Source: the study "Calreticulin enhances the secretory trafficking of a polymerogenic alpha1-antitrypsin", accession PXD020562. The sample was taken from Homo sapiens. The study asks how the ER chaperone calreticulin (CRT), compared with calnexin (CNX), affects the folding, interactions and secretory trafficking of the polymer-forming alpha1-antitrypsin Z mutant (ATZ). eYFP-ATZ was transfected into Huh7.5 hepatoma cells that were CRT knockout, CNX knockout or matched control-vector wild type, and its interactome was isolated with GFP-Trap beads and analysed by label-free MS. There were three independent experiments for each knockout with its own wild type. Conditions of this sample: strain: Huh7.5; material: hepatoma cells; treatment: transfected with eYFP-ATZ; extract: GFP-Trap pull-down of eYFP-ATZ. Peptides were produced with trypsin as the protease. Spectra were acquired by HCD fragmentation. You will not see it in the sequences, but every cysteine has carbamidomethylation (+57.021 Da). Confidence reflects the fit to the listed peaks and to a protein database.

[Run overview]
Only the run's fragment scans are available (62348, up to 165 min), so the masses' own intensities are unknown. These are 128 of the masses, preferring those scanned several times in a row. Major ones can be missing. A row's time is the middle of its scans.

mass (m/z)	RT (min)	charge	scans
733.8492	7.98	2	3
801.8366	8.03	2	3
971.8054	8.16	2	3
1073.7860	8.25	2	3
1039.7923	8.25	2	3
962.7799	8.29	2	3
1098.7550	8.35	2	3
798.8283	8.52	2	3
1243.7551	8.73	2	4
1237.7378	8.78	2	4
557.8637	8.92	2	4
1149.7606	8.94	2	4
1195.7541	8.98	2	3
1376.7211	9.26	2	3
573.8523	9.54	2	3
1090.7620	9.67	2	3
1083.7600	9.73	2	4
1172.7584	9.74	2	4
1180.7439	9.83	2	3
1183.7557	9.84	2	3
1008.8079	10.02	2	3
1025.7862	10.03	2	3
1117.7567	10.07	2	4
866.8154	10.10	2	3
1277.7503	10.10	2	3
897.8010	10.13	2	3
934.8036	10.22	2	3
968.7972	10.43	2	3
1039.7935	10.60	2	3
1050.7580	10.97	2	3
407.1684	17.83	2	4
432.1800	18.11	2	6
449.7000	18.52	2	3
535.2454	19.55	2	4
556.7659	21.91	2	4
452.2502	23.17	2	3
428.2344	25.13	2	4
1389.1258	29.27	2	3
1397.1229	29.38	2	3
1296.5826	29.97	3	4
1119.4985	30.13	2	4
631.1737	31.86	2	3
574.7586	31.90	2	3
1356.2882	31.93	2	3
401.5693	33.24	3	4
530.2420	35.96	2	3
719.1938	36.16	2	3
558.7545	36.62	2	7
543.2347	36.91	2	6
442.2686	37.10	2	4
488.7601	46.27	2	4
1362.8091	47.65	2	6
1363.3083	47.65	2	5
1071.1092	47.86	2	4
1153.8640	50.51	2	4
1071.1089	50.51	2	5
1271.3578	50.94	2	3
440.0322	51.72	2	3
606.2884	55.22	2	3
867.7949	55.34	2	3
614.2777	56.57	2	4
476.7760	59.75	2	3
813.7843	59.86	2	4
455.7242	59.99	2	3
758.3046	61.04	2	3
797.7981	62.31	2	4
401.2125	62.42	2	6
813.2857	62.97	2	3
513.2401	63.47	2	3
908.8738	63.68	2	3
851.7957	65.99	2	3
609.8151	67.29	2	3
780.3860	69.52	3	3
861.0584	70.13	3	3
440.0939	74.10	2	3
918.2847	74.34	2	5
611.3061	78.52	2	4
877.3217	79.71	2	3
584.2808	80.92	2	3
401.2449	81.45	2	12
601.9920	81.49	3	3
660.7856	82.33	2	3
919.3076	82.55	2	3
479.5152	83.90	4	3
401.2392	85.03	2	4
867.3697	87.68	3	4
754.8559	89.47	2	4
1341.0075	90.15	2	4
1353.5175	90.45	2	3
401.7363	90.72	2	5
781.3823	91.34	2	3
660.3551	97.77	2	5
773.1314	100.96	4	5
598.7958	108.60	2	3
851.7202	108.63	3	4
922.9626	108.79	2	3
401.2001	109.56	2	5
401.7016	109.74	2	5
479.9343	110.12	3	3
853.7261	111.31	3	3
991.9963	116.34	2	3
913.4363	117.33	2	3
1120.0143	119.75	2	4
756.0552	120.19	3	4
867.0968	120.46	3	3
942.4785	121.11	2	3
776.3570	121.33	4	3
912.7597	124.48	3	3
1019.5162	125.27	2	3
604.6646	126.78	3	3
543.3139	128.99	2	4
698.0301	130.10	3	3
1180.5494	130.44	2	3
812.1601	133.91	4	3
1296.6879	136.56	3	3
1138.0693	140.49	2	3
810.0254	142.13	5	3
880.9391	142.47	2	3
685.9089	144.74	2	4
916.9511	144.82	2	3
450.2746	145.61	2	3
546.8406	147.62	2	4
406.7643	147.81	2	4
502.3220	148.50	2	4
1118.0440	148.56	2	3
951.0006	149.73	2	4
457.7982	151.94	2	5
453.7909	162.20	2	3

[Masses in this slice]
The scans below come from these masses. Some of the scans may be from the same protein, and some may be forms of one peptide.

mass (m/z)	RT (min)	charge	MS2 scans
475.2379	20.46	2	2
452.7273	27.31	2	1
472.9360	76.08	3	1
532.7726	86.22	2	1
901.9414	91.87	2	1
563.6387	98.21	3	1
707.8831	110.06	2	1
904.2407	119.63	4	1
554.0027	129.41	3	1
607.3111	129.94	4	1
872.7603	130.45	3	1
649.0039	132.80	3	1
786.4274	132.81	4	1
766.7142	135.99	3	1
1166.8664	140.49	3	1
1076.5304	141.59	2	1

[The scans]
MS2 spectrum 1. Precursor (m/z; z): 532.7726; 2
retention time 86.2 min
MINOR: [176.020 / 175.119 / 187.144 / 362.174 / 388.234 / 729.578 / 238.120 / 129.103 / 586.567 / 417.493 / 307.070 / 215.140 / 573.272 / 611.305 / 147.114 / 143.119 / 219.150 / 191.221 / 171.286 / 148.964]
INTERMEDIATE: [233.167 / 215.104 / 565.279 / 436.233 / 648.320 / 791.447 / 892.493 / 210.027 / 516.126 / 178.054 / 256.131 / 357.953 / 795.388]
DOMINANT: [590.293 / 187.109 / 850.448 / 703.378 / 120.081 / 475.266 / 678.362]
Best match: DVFIDSGGVR - very strong
Protein: Queuosine 5'-phosphate N-glycosylase/hydrolase (QNG1, Q5T6V5)
Fragment assignments:
  120.08 imm(F)
  175.12 y1
  187.11 a2
  215.10 b2
  362.17 b3
  388.23 y4
  475.27 y5
  573.27 y6-NH3
  703.38 y7
  850.45 y8

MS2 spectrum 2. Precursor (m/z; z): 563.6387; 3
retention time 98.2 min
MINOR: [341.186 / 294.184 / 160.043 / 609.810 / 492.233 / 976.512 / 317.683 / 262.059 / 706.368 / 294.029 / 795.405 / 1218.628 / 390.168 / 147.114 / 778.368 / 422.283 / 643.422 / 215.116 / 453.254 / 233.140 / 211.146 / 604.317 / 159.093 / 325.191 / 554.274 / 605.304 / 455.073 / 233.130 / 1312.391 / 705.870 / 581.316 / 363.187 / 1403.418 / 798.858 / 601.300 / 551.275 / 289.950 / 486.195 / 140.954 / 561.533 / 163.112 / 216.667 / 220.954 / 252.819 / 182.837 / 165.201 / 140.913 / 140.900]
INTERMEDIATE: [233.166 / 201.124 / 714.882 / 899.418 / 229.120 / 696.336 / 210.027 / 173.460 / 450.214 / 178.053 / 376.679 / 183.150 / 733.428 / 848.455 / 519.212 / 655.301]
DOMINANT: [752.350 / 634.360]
Best match: LFPLNQQDVPDKFK - very strong
Protein: Translation initiation factor eIF2B subunit alpha (EIF2B1, Q14232)
Fragment assignments:
  147.11 y1
  233.17 a2
  294.18 y2
  317.68 y5++
  325.19 PLN internal
  341.19 PDK internal
  422.28 y3
  486.20 NQQD internal
  601.30 y10-NH3++
  609.81 y10++
  634.36 y5
  696.34 PLNQQD internal
  705.87 y12-H2O++
  706.37 y12-NH3++
  714.88 y12++
  733.43 y6
  848.46 y7
  976.51 y8
  1218.63 y10
Likely co-fragmented peptide: DLFPYEESK [z=2] - b2 229.12, y3 363.19, y4 492.23, y5 655.30, y6 752.35, y7 899.42

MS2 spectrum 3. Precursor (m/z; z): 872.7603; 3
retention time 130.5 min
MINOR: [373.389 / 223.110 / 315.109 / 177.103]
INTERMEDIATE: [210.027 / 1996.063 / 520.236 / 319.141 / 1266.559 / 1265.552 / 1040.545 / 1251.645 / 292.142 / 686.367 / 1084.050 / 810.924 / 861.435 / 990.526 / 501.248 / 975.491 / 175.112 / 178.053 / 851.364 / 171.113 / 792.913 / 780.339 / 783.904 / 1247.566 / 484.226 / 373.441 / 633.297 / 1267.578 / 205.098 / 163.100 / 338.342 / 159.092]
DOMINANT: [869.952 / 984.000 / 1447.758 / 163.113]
Best match: GFNMSIPMPGHPVNFSSVTLEQAR - strong
Protein: Ubiquitin-like modifier-activating enzyme ATG7 (ATG7, O95352)
Fragment assignments:
  177.10 a2
  205.10 b2
  292.14 PGH internal
  319.14 b3
  520.24 PMPGH internal
  783.90 y14-H2O++
  792.91 y14++
  861.44 y16-NH3++
  869.95 y16++
  975.49 y18-NH3++
  984.00 y18++
  990.53 y9
  1040.55 y19++
  1084.05 y20++
  1251.65 y11
  1447.76 y13

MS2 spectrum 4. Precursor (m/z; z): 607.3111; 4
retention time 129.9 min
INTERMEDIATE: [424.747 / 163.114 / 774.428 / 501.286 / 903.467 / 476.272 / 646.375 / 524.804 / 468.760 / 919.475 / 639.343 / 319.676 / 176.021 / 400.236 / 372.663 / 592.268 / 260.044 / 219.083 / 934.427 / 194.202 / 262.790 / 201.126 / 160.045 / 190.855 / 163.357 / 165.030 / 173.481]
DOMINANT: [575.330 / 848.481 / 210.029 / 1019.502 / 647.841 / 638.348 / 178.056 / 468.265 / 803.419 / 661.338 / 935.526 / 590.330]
Best match: KGLEFPMTDLDMLSPIHTPQR - very strong
Protein: Target of Myb1 membrane trafficking protein (TOM1, O60784)
Fragment assignments:
  201.13 LS internal
  319.68 y5++
  400.24 y3
  424.75 y7++
  468.27 y8++
  501.29 y4
  524.80 y9++
  575.33 b5
  590.33 y10++
  638.35 y5
  647.84 y11++
  803.42 b7
  848.48 y7
  935.53 y8
  1019.50 b9

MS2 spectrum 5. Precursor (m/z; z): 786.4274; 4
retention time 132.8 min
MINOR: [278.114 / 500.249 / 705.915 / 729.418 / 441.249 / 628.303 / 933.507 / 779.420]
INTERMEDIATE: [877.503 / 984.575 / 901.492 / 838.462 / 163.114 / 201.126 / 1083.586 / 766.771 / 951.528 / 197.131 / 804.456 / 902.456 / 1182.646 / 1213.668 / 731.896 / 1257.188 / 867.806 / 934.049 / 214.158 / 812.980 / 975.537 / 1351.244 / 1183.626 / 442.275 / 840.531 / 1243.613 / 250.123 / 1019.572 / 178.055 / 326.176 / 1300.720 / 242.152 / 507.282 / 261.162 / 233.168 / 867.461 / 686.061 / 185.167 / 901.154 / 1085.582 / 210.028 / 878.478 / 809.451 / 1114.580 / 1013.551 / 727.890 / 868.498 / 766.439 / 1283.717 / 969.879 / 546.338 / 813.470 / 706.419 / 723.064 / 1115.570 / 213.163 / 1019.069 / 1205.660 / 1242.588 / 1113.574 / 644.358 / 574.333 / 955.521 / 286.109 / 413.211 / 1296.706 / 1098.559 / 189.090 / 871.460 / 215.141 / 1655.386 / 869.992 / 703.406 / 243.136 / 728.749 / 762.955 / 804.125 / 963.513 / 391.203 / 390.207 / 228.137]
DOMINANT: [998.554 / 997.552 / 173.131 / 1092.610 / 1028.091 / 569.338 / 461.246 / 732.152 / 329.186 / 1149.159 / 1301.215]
Best match: TVQLTSSELESTLETLKAENQPIRDVLK - very strong
Protein: Leucine-rich PPR motif-containing protein, mitochondrial (LRPPRC, P42704)
Fragment assignments:
  173.13 a2
  201.13 b2
  329.19 b3
  442.28 b4
  705.92 y12++
  706.42 y12++ M+1
  728.75 y19+++
  766.44 y20+++
  766.77 y20+++ M+1
  804.46 y14-NH3++
  809.45 y21+++
  812.98 y14++
  838.46 y22+++
  840.53 y7
  867.46 y23+++
  868.50 y15-H2O++
  877.50 y15++
  901.15 y24+++
  901.49 y24+++ M+1
  934.05 y16++
  984.58 y17++
  1019.07 y18-H2O++
  1019.57 y18-NH3++
  1028.09 y18++
  1083.59 y19-H2O++
  1092.61 y19++
  1149.16 y20++
  1213.67 y21++
  1257.19 y22++
  1300.72 y23++
  1301.22 y23++ M+1
  1351.24 y24++

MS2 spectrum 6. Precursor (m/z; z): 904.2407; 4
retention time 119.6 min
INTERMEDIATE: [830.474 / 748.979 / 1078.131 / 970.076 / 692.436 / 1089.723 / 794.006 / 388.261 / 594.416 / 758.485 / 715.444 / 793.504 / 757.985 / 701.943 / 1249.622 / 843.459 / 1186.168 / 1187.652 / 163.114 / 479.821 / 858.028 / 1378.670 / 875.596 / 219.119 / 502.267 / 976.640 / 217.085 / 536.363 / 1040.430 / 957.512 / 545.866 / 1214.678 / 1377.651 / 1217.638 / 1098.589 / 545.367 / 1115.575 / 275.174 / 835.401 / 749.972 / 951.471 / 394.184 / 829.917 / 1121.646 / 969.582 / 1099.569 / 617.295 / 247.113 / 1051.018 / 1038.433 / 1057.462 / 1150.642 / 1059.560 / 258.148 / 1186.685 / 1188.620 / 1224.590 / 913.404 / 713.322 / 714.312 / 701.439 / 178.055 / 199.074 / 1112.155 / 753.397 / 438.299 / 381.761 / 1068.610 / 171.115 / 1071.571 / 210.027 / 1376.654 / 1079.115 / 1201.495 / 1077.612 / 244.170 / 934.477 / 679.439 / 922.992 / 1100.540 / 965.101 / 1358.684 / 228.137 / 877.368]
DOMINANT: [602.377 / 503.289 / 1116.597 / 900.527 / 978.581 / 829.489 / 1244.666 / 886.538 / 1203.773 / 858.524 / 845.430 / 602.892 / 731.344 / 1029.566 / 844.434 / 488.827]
Best match: RKPVLPALTINPTIAEGPSPTSEGASEANLVDLQK - very strong
Protein: Dual specificity mitogen-activated protein kinase kinase 2 (MAP2K2, P36507)
Fragment assignments:
  199.07 SE-H2O internal
  217.09 SE internal
  228.14 IN internal
  258.15 y2-NH3
  275.17 y2
  381.76 b7++
  388.26 y3
  438.30 b8++
  479.82 b9-H2O++
  488.83 b9++
  503.29 y4
  536.36 b10-H2O++
  545.37 b10++
  545.87 b10++ M+1
  594.42 b5
  692.44 b13-H2O++
  701.44 b13++
  715.44 y6
  748.98 b14-H2O++
  757.99 b14++
  758.49 b14++ M+1
  793.50 b15++
  794.01 b15++ M+1
  829.49 y7
  829.92 y16++
  858.03 b16++
  875.60 b8
  886.54 b17++
  900.53 y8
  969.58 b19-H2O++
  970.08 b19-NH3++
  976.64 b9
  978.58 b19++
  1029.57 y9
  1089.72 b10
  1098.59 y10-H2O
  1099.57 y10-NH3
  1112.16 b22-H2O++
  1116.60 y10
  1187.65 y11
  1203.77 b11
  1244.67 y12

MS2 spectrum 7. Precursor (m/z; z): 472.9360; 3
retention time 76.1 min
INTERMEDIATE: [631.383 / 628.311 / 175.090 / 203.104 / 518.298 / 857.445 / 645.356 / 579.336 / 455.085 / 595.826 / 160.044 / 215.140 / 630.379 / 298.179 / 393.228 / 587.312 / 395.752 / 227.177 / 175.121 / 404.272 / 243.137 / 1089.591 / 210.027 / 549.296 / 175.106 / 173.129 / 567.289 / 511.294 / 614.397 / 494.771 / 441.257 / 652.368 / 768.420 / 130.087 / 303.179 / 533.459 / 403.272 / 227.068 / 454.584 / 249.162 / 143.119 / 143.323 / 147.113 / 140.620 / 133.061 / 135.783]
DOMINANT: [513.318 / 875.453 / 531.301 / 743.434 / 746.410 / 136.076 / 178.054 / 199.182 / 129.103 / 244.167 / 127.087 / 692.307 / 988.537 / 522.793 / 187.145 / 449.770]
Best match: ILTTIEDLDQKK - very strong
Protein: Structural maintenance of chromosomes protein 2 (SMC2, O95347)
Fragment assignments:
  129.10 y1-H2O
  130.09 y1-NH3
  147.11 y1
  199.18 a2
  227.18 b2
  403.27 y3
  494.77 y8++
  518.30 y4
  587.31 y10-NH3++
  595.83 y10++
  631.38 y5
  652.37 y11++
  746.41 y6
  768.42 b7-H2O
  857.45 y7-H2O
  875.45 y7
  988.54 y8
  1089.59 y9

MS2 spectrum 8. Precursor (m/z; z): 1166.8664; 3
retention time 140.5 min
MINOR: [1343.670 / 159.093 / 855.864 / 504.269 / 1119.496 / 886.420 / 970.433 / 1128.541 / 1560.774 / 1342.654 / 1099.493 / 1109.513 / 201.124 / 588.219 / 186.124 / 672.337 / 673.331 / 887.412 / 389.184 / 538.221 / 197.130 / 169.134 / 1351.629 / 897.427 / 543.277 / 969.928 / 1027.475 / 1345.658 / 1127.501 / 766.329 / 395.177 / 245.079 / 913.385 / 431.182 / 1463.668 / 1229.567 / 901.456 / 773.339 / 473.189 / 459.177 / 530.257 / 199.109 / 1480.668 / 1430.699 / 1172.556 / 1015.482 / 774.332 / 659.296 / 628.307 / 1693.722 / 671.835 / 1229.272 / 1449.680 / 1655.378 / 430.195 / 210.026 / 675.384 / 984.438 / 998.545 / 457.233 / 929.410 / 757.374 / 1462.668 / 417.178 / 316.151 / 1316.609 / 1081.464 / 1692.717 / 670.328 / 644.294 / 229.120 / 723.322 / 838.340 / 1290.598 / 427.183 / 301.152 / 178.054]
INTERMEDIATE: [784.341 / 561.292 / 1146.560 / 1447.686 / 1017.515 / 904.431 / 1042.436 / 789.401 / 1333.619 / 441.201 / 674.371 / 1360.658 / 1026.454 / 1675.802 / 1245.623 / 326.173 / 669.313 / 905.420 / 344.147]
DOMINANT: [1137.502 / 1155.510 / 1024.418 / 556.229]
Best match: EPWDGRDGELPVEDDIDLSDVELDDLGKDEL - very strong
Protein: Protein disulfide-isomerase A6 (PDIA6, Q15084)
Fragment assignments:
  159.09 imm(W)
  169.13 PV-CO internal
  186.12 GK internal
  197.13 PV internal
  199.11 a2
  201.12 LS internal
  229.12 VE internal
  245.08 ED internal
  301.15 GKD internal
  316.15 DLS internal
  326.17 PVE internal
  344.15 VED internal
  395.18 b3-H2O
  430.20 GKDE internal
  431.18 DLSD internal
  441.20 PVED internal
  457.23 DIDL internal
  459.18 VEDD internal
  473.19 EDDI internal
  504.27 y4
  543.28 y5-H2O
  556.23 PVEDD internal
  561.29 y5
  669.31 PVEDDI internal
  671.84 y12-H2O++
  672.34 y12-H2O++ M+1
  674.37 y6
  723.32 b6-H2O
  789.40 y7
  838.34 b7-H2O
  855.86 b15++
  886.42 y8-H2O
  887.41 y8-NH3
  904.43 y8
  913.39 b8
  969.93 b17++
  970.43 b17++ M+1
  1017.52 y9
  1024.42 b9-H2O
  1026.45 b18++
  1042.44 b9
  1127.50 b20++
  1128.54 y10-H2O
  1137.50 b10-H2O
  1146.56 y10
  1155.51 b10
  1172.56 y21++
  1245.62 y11
  1333.62 b12-H2O
  1342.65 y12-H2O
  1351.63 b12
  1360.66 y12
  1447.69 y13
  1462.67 b13-H2O
  1463.67 b13-NH3
  1480.67 b13
  1560.77 y14
  1675.80 y15
  1692.72 b15-H2O
  1693.72 b15-NH3

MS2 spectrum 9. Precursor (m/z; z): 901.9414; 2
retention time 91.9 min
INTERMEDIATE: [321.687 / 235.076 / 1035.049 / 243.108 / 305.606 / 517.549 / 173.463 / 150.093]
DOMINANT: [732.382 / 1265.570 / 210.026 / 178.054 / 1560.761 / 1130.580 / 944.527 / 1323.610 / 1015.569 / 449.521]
Best match: NQSQSQDALVLEDVEK - strong
Protein: ATP-binding cassette sub-family C member 2 (ABCC2, Q92887)
Fragment assignments:
  243.11 b2
  732.38 y6
  944.53 y8
  1015.57 y9
  1130.58 y10
  1560.76 y14

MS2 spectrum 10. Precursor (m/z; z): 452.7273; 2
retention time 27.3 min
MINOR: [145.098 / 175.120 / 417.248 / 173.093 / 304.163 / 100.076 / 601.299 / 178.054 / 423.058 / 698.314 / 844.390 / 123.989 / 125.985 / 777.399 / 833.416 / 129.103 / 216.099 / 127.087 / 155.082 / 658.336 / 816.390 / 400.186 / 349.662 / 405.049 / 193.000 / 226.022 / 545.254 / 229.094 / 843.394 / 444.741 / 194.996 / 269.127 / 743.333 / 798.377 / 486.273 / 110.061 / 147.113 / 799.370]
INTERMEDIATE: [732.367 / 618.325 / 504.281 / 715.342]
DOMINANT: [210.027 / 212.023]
Best match: ATNNSLER - very strong
Protein: Ubiquitin carboxyl-terminal hydrolase 5 (USP5, P45974)
Fragment assignments:
  145.10 a2
  155.08 b2-H2O
  173.09 b2
  175.12 y1
  269.13 b3-H2O
  304.16 y2
  417.25 y3
  486.27 y4-H2O
  504.28 y4
  601.30 b6
  618.33 y5
  715.34 y6-NH3
  732.37 y6
  816.39 y7-NH3
  833.42 y7

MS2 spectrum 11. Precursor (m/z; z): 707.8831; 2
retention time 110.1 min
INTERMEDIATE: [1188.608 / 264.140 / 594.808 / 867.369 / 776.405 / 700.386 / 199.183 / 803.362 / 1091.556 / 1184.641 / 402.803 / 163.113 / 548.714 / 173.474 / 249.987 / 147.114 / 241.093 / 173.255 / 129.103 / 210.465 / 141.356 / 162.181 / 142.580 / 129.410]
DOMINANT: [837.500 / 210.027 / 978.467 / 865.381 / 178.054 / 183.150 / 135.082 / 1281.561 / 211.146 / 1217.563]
Best match: LPLLDHQGAHWK - strong
Protein: Battenin (CLN3, Q13286)
Fragment assignments:
  129.10 y1-H2O
  147.11 y1
  183.15 a2
  211.15 b2
  978.47 y8
  1091.56 y9

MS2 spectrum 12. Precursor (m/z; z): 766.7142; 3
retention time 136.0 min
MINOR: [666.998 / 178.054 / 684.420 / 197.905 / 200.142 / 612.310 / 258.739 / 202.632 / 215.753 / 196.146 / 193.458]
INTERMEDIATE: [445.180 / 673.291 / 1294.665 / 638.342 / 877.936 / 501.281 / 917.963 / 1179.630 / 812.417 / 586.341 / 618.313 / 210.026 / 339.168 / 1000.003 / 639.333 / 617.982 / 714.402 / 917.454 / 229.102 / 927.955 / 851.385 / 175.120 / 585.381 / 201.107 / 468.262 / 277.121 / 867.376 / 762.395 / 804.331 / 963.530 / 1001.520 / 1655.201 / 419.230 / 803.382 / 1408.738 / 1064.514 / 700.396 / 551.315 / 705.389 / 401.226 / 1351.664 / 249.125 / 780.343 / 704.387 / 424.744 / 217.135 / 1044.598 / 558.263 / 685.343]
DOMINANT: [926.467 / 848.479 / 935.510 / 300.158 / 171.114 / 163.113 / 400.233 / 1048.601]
Relative to scan 4, this peptide measures about 128.09 Da lighter. Shared peaks include that scan's y3, y4, y5, y7, y7++, y8 and y8++.
Best match: GLEFPMTDLDMLSPIHTPQR - very strong
Protein: Target of Myb1 membrane trafficking protein (TOM1, O60784)
Fragment assignments:
  171.11 b2
  175.12 y1
  201.11 PM-CO internal
  229.10 PM internal
  249.13 EF-CO internal
  277.12 EF internal
  300.16 b3
  400.23 y3
  424.74 y7++
  445.18 PMTD internal
  468.26 y8++
  501.28 y4
  558.26 PMTDL internal
  638.34 y5
  667.00 y17+++
  673.29 PMTDLD internal
  812.42 y14++
  848.48 y7
  877.94 y15++
  917.45 y16-H2O++
  917.96 y16-H2O++ M+1
  926.47 y16++
  935.51 y8
  1000.00 y17++
  1048.60 y9
  1064.51 y18++
  1179.63 y10
  1294.67 y11

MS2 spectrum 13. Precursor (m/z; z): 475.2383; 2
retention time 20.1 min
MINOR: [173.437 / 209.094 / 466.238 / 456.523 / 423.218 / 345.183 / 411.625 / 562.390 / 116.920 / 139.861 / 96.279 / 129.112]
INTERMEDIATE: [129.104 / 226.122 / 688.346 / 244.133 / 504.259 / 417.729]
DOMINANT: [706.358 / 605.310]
Best match: DKTTNQSR - very strong
Protein: DAZ-associated protein 1 (DAZAP1, Q96EP5)
Fragment assignments:
  226.12 b2-H2O
  244.13 b2
  345.18 b3
  417.73 y7++
  466.24 parent-H2O++
  504.26 y4
  605.31 y5
  688.35 y6-H2O
  706.36 y6

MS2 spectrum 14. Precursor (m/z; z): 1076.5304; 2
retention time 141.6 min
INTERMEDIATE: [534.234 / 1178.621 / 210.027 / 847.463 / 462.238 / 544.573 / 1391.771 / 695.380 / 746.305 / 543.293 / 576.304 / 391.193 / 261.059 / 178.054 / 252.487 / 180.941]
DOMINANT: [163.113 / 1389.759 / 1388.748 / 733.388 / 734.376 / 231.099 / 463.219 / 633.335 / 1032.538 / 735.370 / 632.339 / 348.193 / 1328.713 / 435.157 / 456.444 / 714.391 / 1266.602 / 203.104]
Best match: TEVNGFDPLFNAITGLN[Deamidated]GSGK - strong
Protein: Structural maintenance of chromosomes protein 2 (SMC2, O95347)
Fragment assignments:
  203.10 a2
  231.10 b2
  348.19 y4
  463.22 y5
  576.30 y6
  633.34 y7
  695.38 y14++
  734.38 y8
  746.31 b7-NH3
  847.46 y9
  1032.54 y11
  1389.76 y14

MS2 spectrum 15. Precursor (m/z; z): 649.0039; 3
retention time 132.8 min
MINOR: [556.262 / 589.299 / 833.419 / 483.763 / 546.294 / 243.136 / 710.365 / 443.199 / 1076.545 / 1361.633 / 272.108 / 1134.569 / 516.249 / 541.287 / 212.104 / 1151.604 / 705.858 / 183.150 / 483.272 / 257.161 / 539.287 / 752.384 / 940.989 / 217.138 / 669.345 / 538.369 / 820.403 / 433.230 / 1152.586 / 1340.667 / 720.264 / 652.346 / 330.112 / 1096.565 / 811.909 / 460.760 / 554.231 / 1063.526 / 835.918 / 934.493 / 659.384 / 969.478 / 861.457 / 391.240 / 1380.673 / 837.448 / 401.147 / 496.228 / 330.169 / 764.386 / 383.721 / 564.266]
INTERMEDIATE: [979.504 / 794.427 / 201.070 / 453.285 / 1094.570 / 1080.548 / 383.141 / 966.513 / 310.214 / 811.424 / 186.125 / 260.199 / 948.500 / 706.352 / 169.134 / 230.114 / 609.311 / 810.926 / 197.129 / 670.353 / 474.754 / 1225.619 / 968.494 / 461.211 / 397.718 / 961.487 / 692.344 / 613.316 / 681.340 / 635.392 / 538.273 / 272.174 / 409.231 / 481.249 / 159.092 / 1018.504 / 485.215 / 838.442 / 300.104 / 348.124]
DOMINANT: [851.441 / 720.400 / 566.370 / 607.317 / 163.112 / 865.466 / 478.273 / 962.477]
Best match: unassigned

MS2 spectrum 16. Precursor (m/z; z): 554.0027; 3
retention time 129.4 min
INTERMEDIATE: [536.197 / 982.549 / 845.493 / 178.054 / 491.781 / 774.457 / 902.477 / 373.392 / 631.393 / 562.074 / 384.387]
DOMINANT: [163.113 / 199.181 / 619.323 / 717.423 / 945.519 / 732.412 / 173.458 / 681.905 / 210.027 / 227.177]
Best match: LLAPLGLHLLPYSPR - strong
Protein: Battenin (CLN3, Q13286)
Fragment assignments:
  199.18 a2
  227.18 b2
  491.78 y8++
  619.32 y5
  631.39 PLGLHL internal
  681.91 y12++
  717.42 y13++
  732.41 y6
  845.49 y7
  982.55 y8

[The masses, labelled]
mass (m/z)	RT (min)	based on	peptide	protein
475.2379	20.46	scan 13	DKTTNQSR	DAZAP1
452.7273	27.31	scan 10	ATNNSLER	USP5
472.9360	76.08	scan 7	ILTTIEDLDQKK	SMC2
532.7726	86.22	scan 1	DVFIDSGGVR	QNG1
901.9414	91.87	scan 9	NQSQSQDALVLEDVEK	ABCC2
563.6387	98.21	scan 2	LFPLNQQDVPDKFK	EIF2B1
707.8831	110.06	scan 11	LPLLDHQGAHWK	CLN3
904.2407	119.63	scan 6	RKPVLPALTINPTIAEGPSPTSEGASEANLVDLQK	MAP2K2
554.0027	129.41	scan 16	LLAPLGLHLLPYSPR	CLN3
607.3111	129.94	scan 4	KGLEFPMTDLDMLSPIHTPQR	TOM1
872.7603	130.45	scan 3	GFNMSIPMPGHPVNFSSVTLEQAR	ATG7
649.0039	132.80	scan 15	unknown	-
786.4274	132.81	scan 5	TVQLTSSELESTLETLKAENQPIRDVLK	LRPPRC
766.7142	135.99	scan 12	GLEFPMTDLDMLSPIHTPQR	TOM1
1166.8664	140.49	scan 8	EPWDGRDGELPVEDDIDLSDVELDDLGKDEL	PDIA6
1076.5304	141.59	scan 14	TEVNGFDPLFNAITGLN[Deamidated]GSGK	SMC2

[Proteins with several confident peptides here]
- Scans 4 and 12: 2 peptides of Target of Myb1 membrane trafficking protein (TOM1, O60784). These scans cover residues 147-167 of its 492 residues.
- Scans 7 and 14: 2 peptides of Structural maintenance of chromosomes protein 2 (SMC2, O95347). These scans cover residues 18-38 and 1015-1026 of its 1197 residues.
- Scans 11 and 16: 2 peptides of Battenin (CLN3, Q13286). These scans cover residues 25-36 and 113-127 of its 438 residues.